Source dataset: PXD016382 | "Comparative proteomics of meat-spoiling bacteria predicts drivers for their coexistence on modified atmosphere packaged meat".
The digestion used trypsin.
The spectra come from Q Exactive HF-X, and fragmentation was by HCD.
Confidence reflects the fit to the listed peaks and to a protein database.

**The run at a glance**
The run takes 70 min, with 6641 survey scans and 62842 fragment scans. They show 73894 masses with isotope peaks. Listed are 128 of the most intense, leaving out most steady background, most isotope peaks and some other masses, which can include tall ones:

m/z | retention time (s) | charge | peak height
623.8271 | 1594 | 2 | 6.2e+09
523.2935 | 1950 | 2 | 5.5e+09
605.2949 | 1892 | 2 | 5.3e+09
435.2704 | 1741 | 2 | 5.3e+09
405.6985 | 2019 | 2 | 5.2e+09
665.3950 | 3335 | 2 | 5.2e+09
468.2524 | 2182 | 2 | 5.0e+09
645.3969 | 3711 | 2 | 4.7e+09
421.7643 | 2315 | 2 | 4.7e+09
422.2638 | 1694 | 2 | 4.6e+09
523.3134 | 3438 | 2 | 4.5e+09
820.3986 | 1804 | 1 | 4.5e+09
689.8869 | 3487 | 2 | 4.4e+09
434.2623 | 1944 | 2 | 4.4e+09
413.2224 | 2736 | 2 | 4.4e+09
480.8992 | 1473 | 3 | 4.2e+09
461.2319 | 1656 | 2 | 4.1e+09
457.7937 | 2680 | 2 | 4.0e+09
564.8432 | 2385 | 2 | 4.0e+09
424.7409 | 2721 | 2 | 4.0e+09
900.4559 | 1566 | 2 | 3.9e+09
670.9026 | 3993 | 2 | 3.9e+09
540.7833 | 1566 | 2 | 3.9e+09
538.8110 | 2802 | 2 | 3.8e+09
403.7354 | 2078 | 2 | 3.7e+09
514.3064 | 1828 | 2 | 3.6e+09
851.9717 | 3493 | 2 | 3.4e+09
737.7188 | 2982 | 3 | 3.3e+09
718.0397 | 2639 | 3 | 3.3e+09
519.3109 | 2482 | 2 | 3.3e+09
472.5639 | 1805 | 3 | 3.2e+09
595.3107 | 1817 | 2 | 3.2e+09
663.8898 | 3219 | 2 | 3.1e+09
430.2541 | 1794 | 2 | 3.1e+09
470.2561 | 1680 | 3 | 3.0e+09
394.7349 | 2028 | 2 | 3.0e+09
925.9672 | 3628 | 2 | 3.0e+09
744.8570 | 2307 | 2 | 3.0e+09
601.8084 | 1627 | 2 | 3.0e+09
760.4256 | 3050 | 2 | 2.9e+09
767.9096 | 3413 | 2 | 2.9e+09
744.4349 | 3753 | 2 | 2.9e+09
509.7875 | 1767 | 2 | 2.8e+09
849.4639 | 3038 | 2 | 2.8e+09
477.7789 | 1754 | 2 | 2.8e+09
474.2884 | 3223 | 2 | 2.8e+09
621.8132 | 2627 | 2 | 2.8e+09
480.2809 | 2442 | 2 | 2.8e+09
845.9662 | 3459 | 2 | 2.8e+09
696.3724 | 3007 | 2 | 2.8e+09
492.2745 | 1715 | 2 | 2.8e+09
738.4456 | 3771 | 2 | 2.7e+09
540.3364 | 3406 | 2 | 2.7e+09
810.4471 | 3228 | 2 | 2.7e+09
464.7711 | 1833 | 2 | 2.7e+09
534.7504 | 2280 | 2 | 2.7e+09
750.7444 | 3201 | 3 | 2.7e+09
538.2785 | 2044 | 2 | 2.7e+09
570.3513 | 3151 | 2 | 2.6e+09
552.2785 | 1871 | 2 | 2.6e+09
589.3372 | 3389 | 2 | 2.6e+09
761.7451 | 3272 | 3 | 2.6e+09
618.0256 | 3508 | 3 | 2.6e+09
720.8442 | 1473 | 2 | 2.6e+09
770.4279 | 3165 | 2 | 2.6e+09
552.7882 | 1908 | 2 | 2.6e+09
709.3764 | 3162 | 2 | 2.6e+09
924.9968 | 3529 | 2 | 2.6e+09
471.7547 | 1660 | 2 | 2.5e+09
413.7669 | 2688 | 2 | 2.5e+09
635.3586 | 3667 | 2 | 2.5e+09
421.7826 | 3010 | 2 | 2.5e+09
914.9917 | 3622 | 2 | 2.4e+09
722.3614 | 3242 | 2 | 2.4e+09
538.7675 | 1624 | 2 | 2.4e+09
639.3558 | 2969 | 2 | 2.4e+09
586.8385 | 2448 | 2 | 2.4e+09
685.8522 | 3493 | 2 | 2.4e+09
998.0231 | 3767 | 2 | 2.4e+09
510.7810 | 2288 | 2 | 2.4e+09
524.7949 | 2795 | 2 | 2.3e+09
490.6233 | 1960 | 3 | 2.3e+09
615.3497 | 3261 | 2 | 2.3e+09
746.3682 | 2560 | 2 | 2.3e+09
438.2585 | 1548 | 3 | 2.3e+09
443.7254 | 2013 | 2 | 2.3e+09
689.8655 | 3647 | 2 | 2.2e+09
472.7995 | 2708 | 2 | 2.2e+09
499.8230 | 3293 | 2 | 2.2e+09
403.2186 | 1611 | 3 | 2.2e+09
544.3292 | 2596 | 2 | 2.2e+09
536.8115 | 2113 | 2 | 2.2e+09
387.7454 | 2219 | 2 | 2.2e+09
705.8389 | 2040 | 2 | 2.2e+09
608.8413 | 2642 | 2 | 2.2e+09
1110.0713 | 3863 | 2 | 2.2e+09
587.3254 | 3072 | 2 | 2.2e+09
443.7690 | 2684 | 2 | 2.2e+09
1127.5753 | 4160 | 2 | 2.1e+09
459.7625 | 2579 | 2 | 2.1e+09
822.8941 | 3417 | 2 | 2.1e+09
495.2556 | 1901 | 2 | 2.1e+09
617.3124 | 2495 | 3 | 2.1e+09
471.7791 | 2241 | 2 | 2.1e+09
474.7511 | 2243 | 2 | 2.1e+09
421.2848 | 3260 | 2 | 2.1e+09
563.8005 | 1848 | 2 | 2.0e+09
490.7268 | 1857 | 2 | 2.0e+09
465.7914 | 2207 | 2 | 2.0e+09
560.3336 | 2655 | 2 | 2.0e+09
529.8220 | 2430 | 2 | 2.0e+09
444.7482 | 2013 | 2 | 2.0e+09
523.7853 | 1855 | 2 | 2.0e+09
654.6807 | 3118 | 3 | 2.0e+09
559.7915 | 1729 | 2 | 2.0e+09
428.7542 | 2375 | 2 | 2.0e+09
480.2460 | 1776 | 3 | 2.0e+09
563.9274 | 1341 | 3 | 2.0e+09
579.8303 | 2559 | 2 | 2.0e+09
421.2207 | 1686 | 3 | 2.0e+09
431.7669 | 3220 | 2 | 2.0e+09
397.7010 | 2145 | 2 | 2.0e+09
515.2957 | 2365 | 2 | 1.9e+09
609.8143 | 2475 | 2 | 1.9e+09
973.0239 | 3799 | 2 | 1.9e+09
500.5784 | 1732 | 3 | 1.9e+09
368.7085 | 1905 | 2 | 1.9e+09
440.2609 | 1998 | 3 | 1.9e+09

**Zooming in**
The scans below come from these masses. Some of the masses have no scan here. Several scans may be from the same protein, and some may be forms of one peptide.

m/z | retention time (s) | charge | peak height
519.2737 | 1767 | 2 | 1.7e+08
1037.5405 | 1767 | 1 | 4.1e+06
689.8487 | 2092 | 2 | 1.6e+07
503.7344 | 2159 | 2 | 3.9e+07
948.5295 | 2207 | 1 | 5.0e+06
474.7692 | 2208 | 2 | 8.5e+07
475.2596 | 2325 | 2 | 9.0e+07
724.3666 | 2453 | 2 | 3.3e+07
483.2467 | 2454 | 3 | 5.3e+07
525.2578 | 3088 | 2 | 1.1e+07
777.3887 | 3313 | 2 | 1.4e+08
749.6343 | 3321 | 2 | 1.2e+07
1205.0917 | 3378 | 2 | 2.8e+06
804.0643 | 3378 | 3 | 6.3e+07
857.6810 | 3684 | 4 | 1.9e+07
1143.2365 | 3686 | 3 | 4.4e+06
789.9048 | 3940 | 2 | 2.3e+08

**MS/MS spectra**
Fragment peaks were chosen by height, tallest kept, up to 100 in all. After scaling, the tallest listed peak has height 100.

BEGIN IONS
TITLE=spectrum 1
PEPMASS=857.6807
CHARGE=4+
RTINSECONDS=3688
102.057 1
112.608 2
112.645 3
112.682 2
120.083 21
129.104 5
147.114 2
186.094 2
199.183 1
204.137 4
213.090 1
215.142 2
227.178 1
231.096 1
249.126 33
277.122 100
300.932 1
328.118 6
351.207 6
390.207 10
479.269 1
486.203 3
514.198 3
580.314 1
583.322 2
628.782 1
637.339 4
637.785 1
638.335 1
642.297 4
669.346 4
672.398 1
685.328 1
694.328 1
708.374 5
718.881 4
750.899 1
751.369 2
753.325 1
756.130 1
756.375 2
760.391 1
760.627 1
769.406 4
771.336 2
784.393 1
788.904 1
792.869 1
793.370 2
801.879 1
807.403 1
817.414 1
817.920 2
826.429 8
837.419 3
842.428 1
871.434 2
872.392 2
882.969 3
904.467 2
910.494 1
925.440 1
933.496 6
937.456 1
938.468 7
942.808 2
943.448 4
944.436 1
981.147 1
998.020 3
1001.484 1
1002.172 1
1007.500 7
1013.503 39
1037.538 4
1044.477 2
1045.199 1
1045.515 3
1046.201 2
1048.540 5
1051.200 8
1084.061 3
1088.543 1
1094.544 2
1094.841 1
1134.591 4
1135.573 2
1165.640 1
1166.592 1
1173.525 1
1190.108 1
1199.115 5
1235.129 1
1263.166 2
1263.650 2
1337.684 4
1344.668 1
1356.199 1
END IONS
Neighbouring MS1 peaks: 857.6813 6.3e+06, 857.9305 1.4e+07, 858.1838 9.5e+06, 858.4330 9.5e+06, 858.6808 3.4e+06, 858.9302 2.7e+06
Peak annotations: imm. E at 102.057, imm. F at 120.083, y1-H2O at 129.104, y1 at 147.114, y2 at 204.137, internal PD at 213.090, internal TL at 215.142, a2 at 249.126, b2 at 277.122, internal PDD at 328.118, y3 at 351.207, b3 at 390.207, y4 at 479.269, internal PDDW at 514.198, y5 at 580.314, y11++ at 583.322, y6 at 637.339, internal PDDWK at 642.297, y13++ at 669.346, y7 at 708.374, y14++ at 718.881, y15++ at 769.406, internal PDDWKE at 771.336, y16-NH3++ at 817.920, y16++ at 826.429, y8 at 837.419, y17++ at 882.969, y25+++ at 904.467, y18++ at 933.496, y9 at 938.468, y26+++ at 942.808, y27+++ at 981.147, y19++ at 998.020, y28+++ at 1013.503, y10 at 1037.538, y20++ at 1048.540, y29+++ at 1051.200, y21++ at 1084.061, b30+++ at 1094.544, y22++ at 1134.591, y11 at 1165.640, y23-H2O++ at 1190.108, y23++ at 1199.115, y24++ at 1263.166, y13 at 1337.684, y25++ at 1356.199
Shortlist: {"FEIPDDWKETATETLNTVGDKVTEAGTQFGK": "99%"}
Protein: Daptomycin-sensing surface protein LiaX (liaX, A0AAW9JQL8)

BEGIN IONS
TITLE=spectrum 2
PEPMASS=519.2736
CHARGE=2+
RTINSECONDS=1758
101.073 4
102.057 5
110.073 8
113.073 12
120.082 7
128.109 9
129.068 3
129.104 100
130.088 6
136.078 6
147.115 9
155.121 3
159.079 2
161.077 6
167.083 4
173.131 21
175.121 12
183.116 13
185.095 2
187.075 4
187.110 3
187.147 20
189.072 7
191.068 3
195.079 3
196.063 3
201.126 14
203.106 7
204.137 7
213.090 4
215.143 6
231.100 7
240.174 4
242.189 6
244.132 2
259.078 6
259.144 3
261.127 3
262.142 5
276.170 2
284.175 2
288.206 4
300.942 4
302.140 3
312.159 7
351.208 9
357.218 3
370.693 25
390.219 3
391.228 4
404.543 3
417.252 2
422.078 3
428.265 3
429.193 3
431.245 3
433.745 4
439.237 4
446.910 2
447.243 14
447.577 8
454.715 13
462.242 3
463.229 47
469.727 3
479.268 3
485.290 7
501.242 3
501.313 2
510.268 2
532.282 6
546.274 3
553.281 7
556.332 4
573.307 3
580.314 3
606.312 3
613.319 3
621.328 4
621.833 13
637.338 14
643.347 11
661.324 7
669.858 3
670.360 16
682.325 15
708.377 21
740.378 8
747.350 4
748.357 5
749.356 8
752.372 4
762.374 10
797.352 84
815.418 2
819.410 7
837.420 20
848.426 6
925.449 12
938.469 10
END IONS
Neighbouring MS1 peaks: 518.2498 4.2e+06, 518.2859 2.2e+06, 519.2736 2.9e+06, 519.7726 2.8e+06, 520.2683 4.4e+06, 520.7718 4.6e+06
Relative to scan 1, the neutral mass is about 2390.16 Da lighter. Recurring here: scan 1's y2, y3, y4, y5, y6, y7, y8 and y9.
Peak annotations: imm. Q at 101.073, imm. E at 102.057, imm. F at 120.082, y1-H2O at 129.104, y1-NH3 at 130.088, y1 at 147.115, a2 at 173.131, b2-H2O at 183.116, y2-NH3 at 187.110, b2 at 201.126, y2 at 204.137, internal TEA at 302.140, b3-H2O at 312.159, y3 at 351.208, y4-NH3 at 462.242, y4 at 479.268, prec-H2O++ at 510.268, y5 at 580.314, y6 at 637.338, y7 at 708.377, y8-H2O at 819.410, y8 at 837.420, y9 at 938.469
Shortlist: {"VTEAGTQFGK": "99%"}
Protein: Daptomycin-sensing surface protein LiaX (liaX, A0AAW9JQL8)

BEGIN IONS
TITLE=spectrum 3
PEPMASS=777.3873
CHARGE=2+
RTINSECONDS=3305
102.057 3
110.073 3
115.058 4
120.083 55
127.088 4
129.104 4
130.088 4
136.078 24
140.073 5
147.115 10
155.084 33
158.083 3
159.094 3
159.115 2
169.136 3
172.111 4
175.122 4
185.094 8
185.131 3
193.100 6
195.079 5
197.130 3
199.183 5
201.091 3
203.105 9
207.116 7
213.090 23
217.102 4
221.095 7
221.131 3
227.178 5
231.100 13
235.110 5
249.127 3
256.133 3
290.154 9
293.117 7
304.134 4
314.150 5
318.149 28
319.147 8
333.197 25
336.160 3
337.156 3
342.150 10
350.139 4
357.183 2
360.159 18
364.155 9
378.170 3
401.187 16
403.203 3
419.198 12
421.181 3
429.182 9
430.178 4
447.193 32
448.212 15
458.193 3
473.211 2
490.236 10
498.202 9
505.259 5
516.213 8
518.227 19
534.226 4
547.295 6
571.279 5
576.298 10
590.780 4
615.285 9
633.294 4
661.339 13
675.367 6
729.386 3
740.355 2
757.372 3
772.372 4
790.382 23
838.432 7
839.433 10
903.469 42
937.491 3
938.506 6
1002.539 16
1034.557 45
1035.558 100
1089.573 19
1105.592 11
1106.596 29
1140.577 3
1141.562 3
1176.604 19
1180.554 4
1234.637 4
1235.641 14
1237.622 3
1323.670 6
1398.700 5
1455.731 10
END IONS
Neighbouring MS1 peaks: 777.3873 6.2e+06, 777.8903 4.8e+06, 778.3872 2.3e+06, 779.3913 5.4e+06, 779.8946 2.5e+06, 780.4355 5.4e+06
Peak annotations: a1 at 102.057, imm. F at 120.083, y1-H2O at 129.104, y1-NH3 at 130.088, y1 at 147.115, imm. W at 159.094, a2 at 203.105, b2-H2O at 213.090, b2 at 231.100, internal TFS-H2O at 318.149, y2 at 333.197, internal TFS at 336.160, internal IEN at 357.183, b3-H2O at 360.159, b3 at 378.170, internal VDW at 401.187, b4-H2O at 447.193, internal ENVD at 458.193, b5-H2O at 534.226, y4 at 547.295, b6-H2O at 633.294, y5 at 661.339, y6-H2O at 772.372, y6 at 790.382, y7 at 903.469, y8 at 1002.539, y9 at 1089.573, y10 at 1176.604, y11 at 1323.670
Shortlist: {"ETFSSVIENVDWK": "99%"}
Protein: Daptomycin-sensing surface protein LiaX (liaX, A0AAW9JQL8)

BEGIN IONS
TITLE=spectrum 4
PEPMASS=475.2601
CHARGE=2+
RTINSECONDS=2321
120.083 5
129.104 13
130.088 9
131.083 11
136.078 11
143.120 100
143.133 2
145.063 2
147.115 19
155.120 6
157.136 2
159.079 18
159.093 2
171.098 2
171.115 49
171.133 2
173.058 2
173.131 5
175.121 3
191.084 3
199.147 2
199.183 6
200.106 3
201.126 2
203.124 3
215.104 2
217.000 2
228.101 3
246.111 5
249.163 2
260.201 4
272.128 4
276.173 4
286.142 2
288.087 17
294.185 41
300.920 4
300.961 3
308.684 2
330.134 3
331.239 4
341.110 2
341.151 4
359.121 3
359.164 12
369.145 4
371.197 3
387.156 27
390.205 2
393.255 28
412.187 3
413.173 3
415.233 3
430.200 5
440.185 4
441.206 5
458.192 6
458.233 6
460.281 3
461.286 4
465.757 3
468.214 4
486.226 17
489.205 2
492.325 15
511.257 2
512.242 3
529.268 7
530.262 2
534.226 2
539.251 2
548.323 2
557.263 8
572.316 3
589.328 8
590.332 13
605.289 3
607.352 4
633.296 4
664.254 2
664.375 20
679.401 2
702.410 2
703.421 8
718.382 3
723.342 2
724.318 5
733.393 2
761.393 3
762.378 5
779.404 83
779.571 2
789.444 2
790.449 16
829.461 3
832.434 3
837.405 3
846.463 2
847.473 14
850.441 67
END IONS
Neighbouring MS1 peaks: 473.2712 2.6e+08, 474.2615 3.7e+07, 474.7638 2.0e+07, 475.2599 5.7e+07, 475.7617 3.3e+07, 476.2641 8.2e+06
Peak annotations: imm. F at 120.083, y1-H2O at 129.104, y1-NH3 at 130.088, a2 at 143.120, internal N(deam)G-CO at 145.063, y1 at 147.115, b2 at 171.115, internal N(deam)G at 173.058, internal VV at 199.147, internal DV at 215.104, internal GDV at 272.128, y2-H2O at 276.173, b3 at 286.142, internal N(deam)GD at 288.087, y2 at 294.185, internal AN(deam)GD at 359.121, internal GDVV at 371.197, internal N(deam)GDV at 387.156, y7++ at 390.205, y3 at 393.255, a5 at 430.200, b5-H2O at 440.185, b5 at 458.192, y4 at 492.325, a6 at 529.268, b6-H2O at 539.251, b6 at 557.263, y5-NH3 at 590.332, y5 at 607.352, y6 at 664.375, y7-H2O at 761.393, y7-NH3 at 762.378, y7 at 779.404, y8-H2O at 832.434, y8 at 850.441
Shortlist: {"VAN(deam)GDVVFK": "99%"}
Protein: Daptomycin-sensing surface protein LiaX (liaX, A0AAW9JQL8)

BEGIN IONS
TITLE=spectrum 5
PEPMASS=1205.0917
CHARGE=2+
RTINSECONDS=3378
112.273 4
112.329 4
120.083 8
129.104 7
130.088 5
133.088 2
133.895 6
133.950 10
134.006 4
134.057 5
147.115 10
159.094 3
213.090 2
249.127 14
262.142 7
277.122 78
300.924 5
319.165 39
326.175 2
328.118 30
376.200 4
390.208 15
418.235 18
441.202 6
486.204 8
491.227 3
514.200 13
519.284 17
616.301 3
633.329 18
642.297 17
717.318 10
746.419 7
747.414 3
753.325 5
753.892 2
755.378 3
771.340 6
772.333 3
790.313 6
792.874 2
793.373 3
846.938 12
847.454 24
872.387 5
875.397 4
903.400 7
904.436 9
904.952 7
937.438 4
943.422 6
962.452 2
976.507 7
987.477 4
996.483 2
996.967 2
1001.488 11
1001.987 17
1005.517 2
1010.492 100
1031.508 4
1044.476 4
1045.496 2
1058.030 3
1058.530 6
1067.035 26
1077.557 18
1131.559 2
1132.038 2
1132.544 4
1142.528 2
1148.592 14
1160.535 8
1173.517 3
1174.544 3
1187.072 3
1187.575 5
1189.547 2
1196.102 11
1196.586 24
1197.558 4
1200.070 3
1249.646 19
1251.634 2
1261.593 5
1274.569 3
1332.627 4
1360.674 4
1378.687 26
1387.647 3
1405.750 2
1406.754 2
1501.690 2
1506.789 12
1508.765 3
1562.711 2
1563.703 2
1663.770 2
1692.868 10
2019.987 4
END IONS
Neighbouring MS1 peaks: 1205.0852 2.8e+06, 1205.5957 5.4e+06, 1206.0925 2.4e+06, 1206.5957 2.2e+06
Relative to scan 1, this peptide measures about 1018.52 Da lighter. Recurring here: that scan's b2, b3 and y1. Shifted by that mass, divided by the ion's charge: scan 1's y13 to 319.165 (y3 here), y24++ to 753.892 (y14++ here), y25++ to 846.938 (y15++ here).
Peak annotations: imm. F at 120.083, y1-H2O at 129.104, y1-NH3 at 130.088, y1 at 147.115, imm. W at 159.094, internal PD at 213.090, a2 at 249.127, y2 at 262.142, b2 at 277.122, y3 at 319.165, internal IPD at 326.175, internal PDD at 328.118, b3 at 390.208, y4 at 418.235, internal IPDD at 441.202, internal PDDW at 514.200, y5 at 519.284, y6-NH3 at 616.301, y6 at 633.329, internal PDDWK at 642.297, b6 at 717.318, y7 at 746.419, y14++ at 753.892, internal PDDWKE at 771.340, y15++ at 846.938, b7 at 903.400, b16-NH3++ at 937.438, y9 at 976.507, b17-H2O++ at 987.477, b17++ at 996.483, y18-H2O++ at 1001.488, y18-NH3++ at 1001.987, y18++ at 1010.492, y19-H2O++ at 1058.030, y19-NH3++ at 1058.530, y19++ at 1067.035, y10 at 1077.557, y20++ at 1131.559, b20++ at 1132.038, a9 at 1132.544, b9-H2O at 1142.528, y11 at 1148.592, b9 at 1160.535, prec-NH3++ at 1196.586, y12 at 1249.646, b10 at 1261.593, b11 at 1332.627, y13-H2O at 1360.674, y13 at 1378.687, y14 at 1506.789, b13 at 1562.711, b13 isotope at 1563.703, b14 at 1663.770, y15 at 1692.868, y18 at 2019.987
Shortlist: {"FEIPDDWKETATETLNTVGDK": "99%"}
Protein: Daptomycin-sensing surface protein LiaX (liaX, A0AAW9JQL8)

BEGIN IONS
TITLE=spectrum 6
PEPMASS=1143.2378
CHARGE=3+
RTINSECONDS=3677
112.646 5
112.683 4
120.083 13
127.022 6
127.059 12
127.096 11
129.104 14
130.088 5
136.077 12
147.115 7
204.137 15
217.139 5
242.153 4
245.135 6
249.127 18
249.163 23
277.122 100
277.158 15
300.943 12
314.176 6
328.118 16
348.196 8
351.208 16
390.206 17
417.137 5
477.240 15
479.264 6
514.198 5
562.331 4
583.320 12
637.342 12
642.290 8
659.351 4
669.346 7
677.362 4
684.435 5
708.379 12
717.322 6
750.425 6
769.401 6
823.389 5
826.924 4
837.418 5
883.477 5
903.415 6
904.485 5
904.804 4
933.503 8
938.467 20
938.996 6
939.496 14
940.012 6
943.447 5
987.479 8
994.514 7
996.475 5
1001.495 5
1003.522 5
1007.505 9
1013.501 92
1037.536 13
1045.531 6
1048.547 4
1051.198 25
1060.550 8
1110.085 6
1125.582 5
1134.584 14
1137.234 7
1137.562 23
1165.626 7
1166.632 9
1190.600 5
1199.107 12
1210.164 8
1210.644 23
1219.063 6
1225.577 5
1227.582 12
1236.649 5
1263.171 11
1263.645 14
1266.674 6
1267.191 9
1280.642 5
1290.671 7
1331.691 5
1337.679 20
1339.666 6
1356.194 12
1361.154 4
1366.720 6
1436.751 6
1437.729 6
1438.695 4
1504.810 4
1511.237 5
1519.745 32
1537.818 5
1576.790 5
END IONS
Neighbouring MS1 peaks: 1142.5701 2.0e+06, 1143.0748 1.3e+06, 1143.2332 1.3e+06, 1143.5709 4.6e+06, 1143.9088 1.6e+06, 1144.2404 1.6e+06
The same neutral mass as scan 1, in a different charge state and at about the same time. Recurring here: scan 1's y15++, y18++, y20++, y22++, y23++, y24++, y25++ and y29+++.
Peak annotations: imm. F at 120.083, y1-H2O at 129.104, y1-NH3 at 130.088, y1 at 147.115, y2 at 204.137, a2 at 249.127, b2 at 277.122, internal PDD at 328.118, y3 at 351.208, b3 at 390.206, y4 at 479.264, internal PDDW at 514.198, y11++ at 583.320, y6 at 637.342, internal PDDWK at 642.290, y13++ at 669.346, y7 at 708.379, b6 at 717.322, y15++ at 769.401, b14-H2O++ at 823.389, y8 at 837.418, b7 at 903.415, y18++ at 933.503, y9 at 938.467, b17-H2O++ at 987.479, b17++ at 996.475, b8-H2O at 1013.501, y10 at 1037.536, y20++ at 1048.547, y29+++ at 1051.198, y22-H2O++ at 1125.582, y22++ at 1134.584, prec-H2O+++ at 1137.234, prec-NH3+++ at 1137.562, y11 at 1165.626, y11 isotope at 1166.632, y23-NH3++ at 1190.600, y23++ at 1199.107, y24++ at 1263.171, y12-NH3 at 1263.645, y12 at 1280.642, y13 at 1337.679, y25++ at 1356.194, y14 at 1436.751, y28-NH3++ at 1511.237, y28++ at 1519.745, y15 at 1537.818
Shortlist: {"FEIPDDWKETATETLNTVGDKVTEAGTQFGK": "99%"}
Protein: Daptomycin-sensing surface protein LiaX (liaX, A0AAW9JQL8)

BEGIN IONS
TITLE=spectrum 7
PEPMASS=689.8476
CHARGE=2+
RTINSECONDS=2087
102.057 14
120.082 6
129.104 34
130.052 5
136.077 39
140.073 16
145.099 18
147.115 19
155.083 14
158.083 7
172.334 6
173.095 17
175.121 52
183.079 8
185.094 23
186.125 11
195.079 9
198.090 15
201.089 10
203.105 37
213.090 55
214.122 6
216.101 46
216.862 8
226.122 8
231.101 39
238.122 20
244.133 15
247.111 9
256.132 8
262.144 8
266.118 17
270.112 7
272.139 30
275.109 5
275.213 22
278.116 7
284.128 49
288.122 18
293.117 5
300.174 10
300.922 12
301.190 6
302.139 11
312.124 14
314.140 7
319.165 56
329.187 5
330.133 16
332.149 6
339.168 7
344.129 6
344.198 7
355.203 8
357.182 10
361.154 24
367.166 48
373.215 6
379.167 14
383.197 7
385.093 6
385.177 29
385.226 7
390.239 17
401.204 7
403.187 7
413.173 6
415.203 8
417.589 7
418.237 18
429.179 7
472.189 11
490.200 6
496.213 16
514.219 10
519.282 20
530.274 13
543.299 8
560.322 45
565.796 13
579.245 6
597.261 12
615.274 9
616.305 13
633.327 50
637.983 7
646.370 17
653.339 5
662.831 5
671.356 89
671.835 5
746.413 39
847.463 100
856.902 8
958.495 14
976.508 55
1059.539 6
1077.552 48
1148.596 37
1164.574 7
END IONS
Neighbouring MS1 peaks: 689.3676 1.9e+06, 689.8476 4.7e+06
Compared with scan 5, this peptide measures about 1030.49 Da lighter. Recurring here: scan 5's y3, y4, y5, y6, y7, y9, y10 and y11. Shifted by that mass: that scan's b10 to 231.101 (b2 here), b11 to 302.139 (b3 here).
Peak annotations: a1 at 102.057, y1-H2O at 129.104, internal TA-CO at 145.099, y1 at 147.115, internal TA-H2O at 155.083, internal TA at 173.095, internal NT-H2O at 198.090, a2 at 203.105, b2-H2O at 213.090, internal NT at 216.101, b2 at 231.101, y2-H2O at 244.133, y2 at 262.144, b3-H2O at 284.128, b3 at 302.139, internal TET-H2O at 314.140, y3 at 319.165, internal TLN at 329.187, internal TET at 332.149, b4-H2O at 385.177, y4-NH3 at 401.204, b4 at 403.187, y4 at 418.237, b5-H2O at 514.219, y5 at 519.282, y10-H2O++ at 530.274, y11-H2O++ at 565.796, b6-H2O at 615.274, y6-NH3 at 616.305, y6 at 633.327, y7 at 746.413, y8 at 847.463, y9-H2O at 958.495, y9 at 976.508, y10-H2O at 1059.539, y10 at 1077.552, y11 at 1148.596
Shortlist: {"ETATETLNTVGDK": "99%"}
Protein: Daptomycin-sensing surface protein LiaX (liaX, A0AAW9JQL8)

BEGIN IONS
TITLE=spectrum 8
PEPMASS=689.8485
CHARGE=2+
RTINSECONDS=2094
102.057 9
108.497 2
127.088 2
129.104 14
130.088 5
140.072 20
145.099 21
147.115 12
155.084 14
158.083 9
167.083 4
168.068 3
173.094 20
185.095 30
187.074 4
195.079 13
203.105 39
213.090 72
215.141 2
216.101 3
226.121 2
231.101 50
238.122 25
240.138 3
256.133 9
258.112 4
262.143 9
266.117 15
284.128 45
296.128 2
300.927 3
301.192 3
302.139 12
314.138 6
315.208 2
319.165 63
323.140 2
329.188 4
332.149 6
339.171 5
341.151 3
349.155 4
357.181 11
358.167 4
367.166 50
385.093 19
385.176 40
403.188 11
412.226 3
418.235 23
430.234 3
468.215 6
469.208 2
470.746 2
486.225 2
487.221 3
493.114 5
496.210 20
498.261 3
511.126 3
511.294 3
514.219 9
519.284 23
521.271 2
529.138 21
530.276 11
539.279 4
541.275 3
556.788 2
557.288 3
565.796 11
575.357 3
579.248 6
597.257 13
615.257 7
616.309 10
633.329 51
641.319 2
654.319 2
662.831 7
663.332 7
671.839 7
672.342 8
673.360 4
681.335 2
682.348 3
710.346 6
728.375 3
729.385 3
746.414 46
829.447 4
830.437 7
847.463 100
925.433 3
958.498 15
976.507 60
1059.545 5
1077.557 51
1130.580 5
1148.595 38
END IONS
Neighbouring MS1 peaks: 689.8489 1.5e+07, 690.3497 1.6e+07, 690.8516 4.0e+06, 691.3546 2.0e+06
Same precursor as scan 7 and at about the same time. Recurring here: that scan's y4, y5, y6, y7, y8, y9, y10 and y11.
Peak annotations: a1 at 102.057, y1-H2O at 129.104, y1-NH3 at 130.088, internal TA-CO at 145.099, y1 at 147.115, internal TA-H2O at 155.084, internal TA at 173.094, a2 at 203.105, b2-H2O at 213.090, internal TL at 215.141, internal NT at 216.101, b2 at 231.101, y2 at 262.143, b3-H2O at 284.128, b3 at 302.139, internal TET-H2O at 314.138, y3 at 319.165, internal TLN at 329.188, internal TET at 332.149, b4-H2O at 385.176, b4 at 403.188, y4 at 418.235, internal TLNT at 430.234, b5-H2O at 514.219, y5 at 519.284, y10-H2O++ at 530.276, y10++ at 539.279, y11-H2O++ at 565.796, y6 at 633.329, prec-NH3++ at 681.335, y7-NH3 at 729.385, y7 at 746.414, y8-H2O at 829.447, y8-NH3 at 830.437, y8 at 847.463, y9-H2O at 958.498, y9 at 976.507, y10-H2O at 1059.545, y10 at 1077.557, y11-H2O at 1130.580, y11 at 1148.595
Shortlist: {"ETATETLNTVGDK": "99%"}
Protein: Daptomycin-sensing surface protein LiaX (liaX, A0AAW9JQL8)

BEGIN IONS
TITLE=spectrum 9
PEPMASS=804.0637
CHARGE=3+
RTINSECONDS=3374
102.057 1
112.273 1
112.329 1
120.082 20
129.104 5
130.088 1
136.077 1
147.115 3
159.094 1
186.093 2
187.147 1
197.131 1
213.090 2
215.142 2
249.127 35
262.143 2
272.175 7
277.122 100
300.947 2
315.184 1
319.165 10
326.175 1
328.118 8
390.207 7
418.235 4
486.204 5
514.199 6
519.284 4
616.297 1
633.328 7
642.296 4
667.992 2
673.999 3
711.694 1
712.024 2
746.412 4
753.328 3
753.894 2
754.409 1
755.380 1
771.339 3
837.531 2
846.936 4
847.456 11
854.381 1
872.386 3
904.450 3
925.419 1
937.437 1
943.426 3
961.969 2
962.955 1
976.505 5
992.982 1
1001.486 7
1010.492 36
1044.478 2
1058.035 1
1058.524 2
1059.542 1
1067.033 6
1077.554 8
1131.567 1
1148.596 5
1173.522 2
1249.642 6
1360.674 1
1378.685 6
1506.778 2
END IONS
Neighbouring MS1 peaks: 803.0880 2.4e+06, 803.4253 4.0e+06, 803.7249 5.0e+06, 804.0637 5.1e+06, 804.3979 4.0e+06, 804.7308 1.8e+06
Peak annotations: imm. E at 102.057, imm. F at 120.082, y1-H2O at 129.104, y1-NH3 at 130.088, y1 at 147.115, imm. W at 159.094, internal TL-CO at 187.147, internal TL-H2O at 197.131, internal PD at 213.090, internal TL at 215.142, a2 at 249.127, y2 at 262.143, b2 at 277.122, internal WK at 315.184, y3 at 319.165, internal IPD at 326.175, internal PDD at 328.118, b3 at 390.207, y4 at 418.235, internal PDDW at 514.199, y5 at 519.284, y6-NH3 at 616.297, y6 at 633.328, internal PDDWK at 642.296, y18+++ at 673.999, y19+++ at 711.694, y19+++ isotope at 712.024, y7 at 746.412, y14++ at 753.894, internal PDDWKE at 771.339, y15++ at 846.936, y8 at 847.456, y16++ at 904.450, b16-NH3++ at 937.437, y17++ at 961.969, y9 at 976.505, y18-H2O++ at 1001.486, y18++ at 1010.492, y19-H2O++ at 1058.035, y19-NH3++ at 1058.524, y10-H2O at 1059.542, y19++ at 1067.033, y10 at 1077.554, y11-NH3 at 1131.567, y11 at 1148.596, y12 at 1249.642, y13-H2O at 1360.674, y13 at 1378.685, y14 at 1506.778
Shortlist: {"FEIPDDWKETATETLNTVGDK at M+1": "99%"}
Protein: Daptomycin-sensing surface protein LiaX (liaX, A0AAW9JQL8)

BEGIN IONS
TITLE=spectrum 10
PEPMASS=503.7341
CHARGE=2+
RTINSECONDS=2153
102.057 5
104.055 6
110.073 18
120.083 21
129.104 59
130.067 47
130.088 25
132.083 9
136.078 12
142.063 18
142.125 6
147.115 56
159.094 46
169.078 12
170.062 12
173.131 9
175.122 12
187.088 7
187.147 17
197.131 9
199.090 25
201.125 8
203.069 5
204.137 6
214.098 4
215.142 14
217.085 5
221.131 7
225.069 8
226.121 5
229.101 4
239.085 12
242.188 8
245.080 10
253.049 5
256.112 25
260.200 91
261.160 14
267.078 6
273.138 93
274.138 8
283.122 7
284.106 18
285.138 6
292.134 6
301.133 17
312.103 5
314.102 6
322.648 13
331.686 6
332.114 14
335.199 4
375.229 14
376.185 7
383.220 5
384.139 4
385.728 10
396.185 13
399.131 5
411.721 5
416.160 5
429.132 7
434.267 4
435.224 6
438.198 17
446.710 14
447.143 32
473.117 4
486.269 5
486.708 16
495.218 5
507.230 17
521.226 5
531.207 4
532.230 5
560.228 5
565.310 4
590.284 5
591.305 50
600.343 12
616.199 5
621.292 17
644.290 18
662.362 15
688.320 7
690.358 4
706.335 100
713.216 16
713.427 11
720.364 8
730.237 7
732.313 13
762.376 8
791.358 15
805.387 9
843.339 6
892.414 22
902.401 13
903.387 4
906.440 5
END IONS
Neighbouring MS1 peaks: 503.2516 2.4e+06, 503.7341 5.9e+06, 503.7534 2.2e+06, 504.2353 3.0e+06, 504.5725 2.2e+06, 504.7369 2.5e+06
Peak annotations: imm. E at 102.057, y1-H2O at 129.104, y1-NH3 at 130.088, y1 at 147.115, imm. W at 159.094, internal DS at 203.069, internal SE at 217.085, y2-H2O at 242.188, internal ED at 245.080, y2 at 260.200, a2 at 273.138, b2-H2O at 283.122, b2-NH3 at 284.106, b2 at 301.133, internal DSE-H2O at 314.102, internal DSE at 332.114, y3 at 375.229, b3-NH3 at 399.131, b3 at 416.160, y7-NH3++ at 438.198, y7++ at 446.710, internal DSED at 447.143, prec-NH3++ at 495.218, y5 at 591.305, y6-H2O at 688.320, y6 at 706.335, b6-NH3 at 730.237, y7 at 892.414
Shortlist: {"NWDSEDIK": "99%"}
Protein: Daptomycin-sensing surface protein LiaX (liaX, A0AAW9JQL8)

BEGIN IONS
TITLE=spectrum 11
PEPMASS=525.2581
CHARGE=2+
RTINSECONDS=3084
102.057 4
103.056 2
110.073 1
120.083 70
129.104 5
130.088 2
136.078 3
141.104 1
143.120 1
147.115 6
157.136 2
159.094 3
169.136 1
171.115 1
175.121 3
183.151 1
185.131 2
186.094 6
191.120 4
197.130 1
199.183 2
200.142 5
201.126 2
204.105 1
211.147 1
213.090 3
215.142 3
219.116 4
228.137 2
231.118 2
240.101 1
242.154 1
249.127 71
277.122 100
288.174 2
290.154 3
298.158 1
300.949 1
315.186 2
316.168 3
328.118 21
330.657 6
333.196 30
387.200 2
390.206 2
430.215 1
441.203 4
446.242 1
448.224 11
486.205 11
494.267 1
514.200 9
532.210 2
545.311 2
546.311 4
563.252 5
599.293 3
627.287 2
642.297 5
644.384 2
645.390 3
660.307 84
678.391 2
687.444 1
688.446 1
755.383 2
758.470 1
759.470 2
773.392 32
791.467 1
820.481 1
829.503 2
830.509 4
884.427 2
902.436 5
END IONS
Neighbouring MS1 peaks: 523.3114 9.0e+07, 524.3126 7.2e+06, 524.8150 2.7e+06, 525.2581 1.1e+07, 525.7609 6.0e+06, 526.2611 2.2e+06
Compared with scan 5, the neutral mass is about 1359.67 Da lighter. The peaks in common include that scan's b2, b3 and y1. Moved by the same mass, divided by the ion's charge: that scan's y15 to 333.196 (y2 here), y18 to 660.307 (y5 here), y18++ to 330.657 (y5++ here), y19++ to 387.200 (y6++ here).
Peak annotations: imm. E at 102.057, imm. F at 120.083, y1-H2O at 129.104, y1-NH3 at 130.088, y1 at 147.115, imm. W at 159.094, internal IP-CO at 183.151, internal IP at 211.147, internal PD at 213.090, a2 at 249.127, b2 at 277.122, y2-H2O at 315.186, y2-NH3 at 316.168, internal PDD at 328.118, y5++ at 330.657, y2 at 333.196, y6++ at 387.200, b3 at 390.206, y3-H2O at 430.215, internal IPDD at 441.203, y3 at 448.224, internal PDDW at 514.200, y4 at 563.252, y5-H2O at 642.297, y5 at 660.307, y6-H2O at 755.383, y6 at 773.392, y7-H2O at 884.427, y7 at 902.436
Shortlist: {"FEIPDDWK": "95%"}
Protein: Daptomycin-sensing surface protein LiaX (liaX, A0AAW9JQL8)
Looks chimeric with: FAALVVVGDR, charge 2, m/z 523.81; its peaks: y1 at 175.121, b2 at 219.116, b3 at 290.154, y4 at 446.242, y5 at 545.311, y6 at 644.384

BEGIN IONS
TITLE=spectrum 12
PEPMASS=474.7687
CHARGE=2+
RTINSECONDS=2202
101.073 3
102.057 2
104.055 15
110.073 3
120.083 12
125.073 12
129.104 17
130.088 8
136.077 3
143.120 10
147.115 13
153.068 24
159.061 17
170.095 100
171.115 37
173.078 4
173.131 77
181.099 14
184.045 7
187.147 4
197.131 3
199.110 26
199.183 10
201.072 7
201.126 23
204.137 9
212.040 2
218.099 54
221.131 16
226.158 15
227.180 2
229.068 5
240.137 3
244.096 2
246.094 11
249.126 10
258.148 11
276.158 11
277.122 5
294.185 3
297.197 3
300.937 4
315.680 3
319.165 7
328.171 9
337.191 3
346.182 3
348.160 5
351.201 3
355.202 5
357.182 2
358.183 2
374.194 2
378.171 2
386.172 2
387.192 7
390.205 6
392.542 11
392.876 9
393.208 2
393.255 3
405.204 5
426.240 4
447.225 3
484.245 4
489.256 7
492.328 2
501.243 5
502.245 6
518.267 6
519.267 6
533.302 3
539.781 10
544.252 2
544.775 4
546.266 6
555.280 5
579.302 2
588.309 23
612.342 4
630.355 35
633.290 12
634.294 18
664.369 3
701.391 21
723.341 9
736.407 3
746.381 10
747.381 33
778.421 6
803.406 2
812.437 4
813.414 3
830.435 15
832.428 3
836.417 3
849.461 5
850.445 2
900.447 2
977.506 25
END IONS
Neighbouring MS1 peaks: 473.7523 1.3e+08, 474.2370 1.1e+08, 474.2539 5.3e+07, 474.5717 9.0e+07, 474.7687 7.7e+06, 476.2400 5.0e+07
Compared with scan 4, this peptide measures about 0.98 Da lighter. Recurring here: that scan's b2, y1, y2, y3, y4 and y6. Shifted by that mass: scan 4's y7 to 778.421, y8 to 849.461.
Peak annotations: imm. F at 120.083, y1-H2O at 129.104, y1-NH3 at 130.088, a2 at 143.120, y1 at 147.115, b2 at 171.115, y2 at 294.185, y3 at 393.255, y4 at 492.328, y6 at 664.369, y7 at 778.421, y8-NH3 at 832.428, y8 at 849.461
Shortlist: {"VANGDVVFK": "90%"}
Protein: Daptomycin-sensing surface protein LiaX (liaX, A0AAW9JQL8)

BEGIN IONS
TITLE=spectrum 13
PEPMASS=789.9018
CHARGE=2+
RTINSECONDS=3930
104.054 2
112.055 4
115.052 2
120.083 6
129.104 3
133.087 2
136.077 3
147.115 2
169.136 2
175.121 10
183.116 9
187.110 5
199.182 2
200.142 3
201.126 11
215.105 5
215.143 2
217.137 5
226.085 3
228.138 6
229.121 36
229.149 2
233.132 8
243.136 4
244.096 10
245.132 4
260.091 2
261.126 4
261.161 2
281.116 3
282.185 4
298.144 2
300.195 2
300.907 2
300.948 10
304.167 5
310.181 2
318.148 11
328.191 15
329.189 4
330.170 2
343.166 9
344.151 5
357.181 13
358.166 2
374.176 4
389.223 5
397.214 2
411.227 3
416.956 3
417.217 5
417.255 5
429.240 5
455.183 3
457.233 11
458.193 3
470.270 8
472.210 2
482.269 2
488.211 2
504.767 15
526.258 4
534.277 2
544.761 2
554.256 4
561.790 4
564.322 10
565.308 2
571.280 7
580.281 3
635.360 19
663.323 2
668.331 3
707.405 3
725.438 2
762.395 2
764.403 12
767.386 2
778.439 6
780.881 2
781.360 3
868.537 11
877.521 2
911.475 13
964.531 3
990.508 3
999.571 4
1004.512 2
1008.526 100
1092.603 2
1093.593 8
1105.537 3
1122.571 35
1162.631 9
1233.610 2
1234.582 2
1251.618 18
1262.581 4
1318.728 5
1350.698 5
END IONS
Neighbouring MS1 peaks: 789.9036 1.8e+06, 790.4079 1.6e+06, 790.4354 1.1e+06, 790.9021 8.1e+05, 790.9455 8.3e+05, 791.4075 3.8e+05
Peak annotations: imm. F at 120.083, y1 at 175.121, internal DV-CO at 187.110, a2 at 201.126, internal DV at 215.105, internal LE-CO at 215.143, internal PF-CO at 217.137, internal EN-H2O at 226.085, b2 at 229.121, internal LE at 243.136, internal EN at 244.096, internal PF at 245.132, internal FL at 261.161, a3 at 300.195, y2 at 304.167, b3-H2O at 310.181, b3 at 328.191, internal VEN at 343.166, internal DVE at 344.151, internal PFE at 374.176, y3 at 417.255, a4 at 429.240, b4 at 457.233, internal DVEN at 458.193, y8++ at 504.767, b5-NH3 at 554.256, y9++ at 561.790, y4 at 564.322, b5 at 571.280, y5 at 635.360, b6 at 668.331, y6 at 764.403, y7 at 911.475, y8-H2O at 990.508, y8 at 1008.526, y9-NH3 at 1105.537, y9 at 1122.571, y10-H2O at 1233.610, y10-NH3 at 1234.582, y10 at 1251.618, y11 at 1350.698
Shortlist: {"LDVENPFEAFLER": "99%"}
Protein: Daptomycin-sensing surface protein LiaX (liaX, A0AAW9JQL8)

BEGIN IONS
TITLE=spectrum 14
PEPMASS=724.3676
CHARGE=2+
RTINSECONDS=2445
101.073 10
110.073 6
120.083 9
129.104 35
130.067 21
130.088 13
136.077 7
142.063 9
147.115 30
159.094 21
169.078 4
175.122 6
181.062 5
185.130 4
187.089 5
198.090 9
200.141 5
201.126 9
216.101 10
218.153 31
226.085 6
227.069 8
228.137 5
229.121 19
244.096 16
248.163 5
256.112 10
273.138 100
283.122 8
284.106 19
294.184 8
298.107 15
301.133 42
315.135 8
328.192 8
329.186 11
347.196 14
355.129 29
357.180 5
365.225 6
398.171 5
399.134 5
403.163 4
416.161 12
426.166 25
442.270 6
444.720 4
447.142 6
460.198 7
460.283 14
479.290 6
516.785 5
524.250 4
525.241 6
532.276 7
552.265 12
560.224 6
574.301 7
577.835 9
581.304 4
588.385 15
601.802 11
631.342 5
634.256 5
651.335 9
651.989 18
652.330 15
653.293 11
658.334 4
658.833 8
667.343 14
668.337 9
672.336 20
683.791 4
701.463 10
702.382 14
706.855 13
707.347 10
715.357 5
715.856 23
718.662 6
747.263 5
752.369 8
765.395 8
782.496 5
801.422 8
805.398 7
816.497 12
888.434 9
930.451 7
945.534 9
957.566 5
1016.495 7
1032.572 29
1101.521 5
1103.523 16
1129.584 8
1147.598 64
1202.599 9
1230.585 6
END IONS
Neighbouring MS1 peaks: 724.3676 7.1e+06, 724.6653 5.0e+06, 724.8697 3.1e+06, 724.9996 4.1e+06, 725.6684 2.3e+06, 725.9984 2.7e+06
Compared with scan 10, this peptide measures about 441.27 Da heavier. The peaks in common include scan 10's b2, b3 and y1. Moved by the same mass, divided by the ion's charge: that scan's y2 to 701.463 (y6 here), y3 to 816.497 (y7 here), y5 to 1032.572 (y9 here), y6 to 1147.598 (y10 here), y7++ to 667.343 (y11++ here).
Peak annotations: y1-H2O at 129.104, y1-NH3 at 130.088, y1 at 147.115, imm. W at 159.094, y2-H2O at 200.141, y2-NH3 at 201.126, y2 at 218.153, internal DI at 229.121, a2 at 273.138, b2-H2O at 283.122, b2-NH3 at 284.106, b2 at 301.133, y3-H2O at 329.186, y3 at 347.196, b3-NH3 at 399.134, b3 at 416.161, y4-H2O at 442.270, internal DSED at 447.142, y4 at 460.283, y9++ at 516.785, y10++ at 574.301, y5 at 588.385, y11-H2O++ at 658.334, y11-NH3++ at 658.833, y11++ at 667.343, y6 at 701.463, prec-H2O++ at 715.357, prec-NH3++ at 715.856, b6 at 747.263, y7 at 816.497, y8 at 945.534, y9 at 1032.572, b9 at 1101.521, y10-H2O at 1129.584, y10 at 1147.598, b10 at 1230.585
Shortlist: {"NWDSEDIKIEAK": "99%"}
Protein: Daptomycin-sensing surface protein LiaX (liaX, A0AAW9JQL8)

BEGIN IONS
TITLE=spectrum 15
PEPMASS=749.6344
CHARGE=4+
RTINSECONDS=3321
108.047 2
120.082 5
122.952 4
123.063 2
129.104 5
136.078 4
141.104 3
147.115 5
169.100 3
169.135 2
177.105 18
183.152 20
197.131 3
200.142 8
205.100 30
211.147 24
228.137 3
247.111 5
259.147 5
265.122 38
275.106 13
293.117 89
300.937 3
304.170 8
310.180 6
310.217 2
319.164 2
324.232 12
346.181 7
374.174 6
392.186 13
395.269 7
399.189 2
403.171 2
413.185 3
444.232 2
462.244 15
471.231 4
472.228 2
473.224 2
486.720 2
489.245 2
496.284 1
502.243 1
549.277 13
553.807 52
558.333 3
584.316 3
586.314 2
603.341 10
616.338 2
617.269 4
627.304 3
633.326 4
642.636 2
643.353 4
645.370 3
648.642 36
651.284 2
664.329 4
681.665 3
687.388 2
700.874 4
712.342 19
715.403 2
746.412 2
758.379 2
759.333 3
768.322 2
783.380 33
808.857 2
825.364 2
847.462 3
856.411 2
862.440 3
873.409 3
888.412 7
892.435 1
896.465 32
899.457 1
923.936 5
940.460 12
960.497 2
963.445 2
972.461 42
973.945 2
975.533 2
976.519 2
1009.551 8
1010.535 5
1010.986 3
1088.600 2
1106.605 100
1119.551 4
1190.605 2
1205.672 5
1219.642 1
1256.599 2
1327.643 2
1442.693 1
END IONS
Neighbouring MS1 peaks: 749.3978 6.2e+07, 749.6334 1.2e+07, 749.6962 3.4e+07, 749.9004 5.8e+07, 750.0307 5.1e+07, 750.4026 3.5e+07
Peak annotations: imm. F at 120.082, y2-NH3++ at 123.063, y1-H2O at 129.104, y1 at 147.115, a2 at 200.142, b2 at 228.137, y3 at 319.164, a5 at 558.333, b5 at 586.314, y6 at 633.326, y7 at 746.412, y8 at 847.462, b7 at 862.440, b15++ at 923.936, b8 at 975.533, y9 at 976.519
Shortlist: {"NITEKFEIPDDWKETATETLNTVGDK at M+1": "90%"}
Protein: Daptomycin-sensing surface protein LiaX (liaX, A0AAW9JQL8)

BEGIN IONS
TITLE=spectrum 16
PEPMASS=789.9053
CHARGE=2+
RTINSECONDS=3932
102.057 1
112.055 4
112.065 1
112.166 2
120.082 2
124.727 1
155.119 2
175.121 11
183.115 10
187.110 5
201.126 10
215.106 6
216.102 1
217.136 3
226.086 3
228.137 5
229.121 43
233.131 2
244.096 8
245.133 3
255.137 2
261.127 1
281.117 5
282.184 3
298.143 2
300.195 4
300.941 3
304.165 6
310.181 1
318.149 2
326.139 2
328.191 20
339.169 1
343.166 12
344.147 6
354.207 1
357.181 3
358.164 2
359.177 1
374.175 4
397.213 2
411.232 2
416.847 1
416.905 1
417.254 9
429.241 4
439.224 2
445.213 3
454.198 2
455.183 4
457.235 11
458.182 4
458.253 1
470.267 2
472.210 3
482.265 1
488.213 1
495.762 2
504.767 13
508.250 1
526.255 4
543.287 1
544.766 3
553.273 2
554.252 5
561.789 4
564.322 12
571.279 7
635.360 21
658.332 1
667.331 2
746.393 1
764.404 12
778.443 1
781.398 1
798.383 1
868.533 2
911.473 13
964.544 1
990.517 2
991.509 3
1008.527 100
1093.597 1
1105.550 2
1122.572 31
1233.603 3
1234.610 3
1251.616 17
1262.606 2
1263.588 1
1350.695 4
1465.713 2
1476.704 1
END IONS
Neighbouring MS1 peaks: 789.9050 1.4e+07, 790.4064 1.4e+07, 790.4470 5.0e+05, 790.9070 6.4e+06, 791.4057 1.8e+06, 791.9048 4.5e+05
The same precursor as scan 13 and at about the same time. The peaks in common include that scan's y6, y7, y8, y8++, y9, y9++, y10 and y11.
Peak annotations: imm. E at 102.057, imm. F at 120.082, y1 at 175.121, internal DV-CO at 187.110, a2 at 201.126, internal DV at 215.106, internal EN-CO at 216.102, internal PF-CO at 217.136, internal EN-H2O at 226.086, b2 at 229.121, internal EN at 244.096, internal PF at 245.133, a3 at 300.195, y2 at 304.165, b3-H2O at 310.181, internal DVE-H2O at 326.139, b3 at 328.191, internal VEN at 343.166, internal DVE at 344.147, internal NPF at 359.177, internal PFE at 374.175, y3 at 417.254, a4 at 429.241, b4-H2O at 439.224, internal PFEA at 445.213, b4 at 457.235, y8-H2O++ at 495.762, y8++ at 504.767, a5 at 543.287, y9-NH3++ at 553.273, b5-NH3 at 554.252, y9++ at 561.789, y4 at 564.322, b5 at 571.279, y5 at 635.360, y11-NH3++ at 667.331, y6-H2O at 746.393, y6 at 764.404, b7-NH3 at 798.383, y7 at 911.473, y8-H2O at 990.517, y8-NH3 at 991.509, y8 at 1008.527, y9-NH3 at 1105.550, y9 at 1122.572, y10-H2O at 1233.603, y10-H2O isotope at 1234.610, y10 at 1251.616, y11 at 1350.695, y12 at 1465.713
Shortlist: {"LDVENPFEAFLER": "99%"}
Protein: Daptomycin-sensing surface protein LiaX (liaX, A0AAW9JQL8)

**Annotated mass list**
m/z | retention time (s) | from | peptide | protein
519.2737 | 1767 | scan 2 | VTEAGTQFGK | liaX
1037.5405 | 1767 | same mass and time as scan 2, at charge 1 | VTEAGTQFGK | liaX
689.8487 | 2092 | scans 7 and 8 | ETATETLNTVGDK | liaX
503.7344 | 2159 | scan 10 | NWDSEDIK | liaX
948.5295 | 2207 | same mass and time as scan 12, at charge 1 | VANGDVVFK | liaX
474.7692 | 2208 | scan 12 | VANGDVVFK | liaX
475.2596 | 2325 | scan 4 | VAN(deam)GDVVFK | liaX
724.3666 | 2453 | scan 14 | NWDSEDIKIEAK | liaX
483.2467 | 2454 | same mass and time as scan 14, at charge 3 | NWDSEDIKIEAK | liaX
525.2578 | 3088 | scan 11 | FEIPDDWK | liaX
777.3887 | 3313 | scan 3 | ETFSSVIENVDWK | liaX
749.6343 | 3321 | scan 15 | NITEKFEIPDDWKETATETLNTVGDK at M+1 | liaX
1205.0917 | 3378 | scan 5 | FEIPDDWKETATETLNTVGDK | liaX
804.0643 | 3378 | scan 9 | FEIPDDWKETATETLNTVGDK at M+1 | liaX
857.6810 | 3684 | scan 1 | FEIPDDWKETATETLNTVGDKVTEAGTQFGK | liaX
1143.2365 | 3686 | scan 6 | FEIPDDWKETATETLNTVGDKVTEAGTQFGK | liaX
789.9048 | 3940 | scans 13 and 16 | LDVENPFEAFLER | liaX

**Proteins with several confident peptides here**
- Scans 1, 2, 3, 4, 5, 6, 7, 8, 9, 10, 11, 12, 13, 14, 15 and 16: 11 peptides of Daptomycin-sensing surface protein LiaX (liaX, A0AAW9JQL8). These scans cover residues 196-231, 235-247, 279-299 and 306-318 of its 528 residues.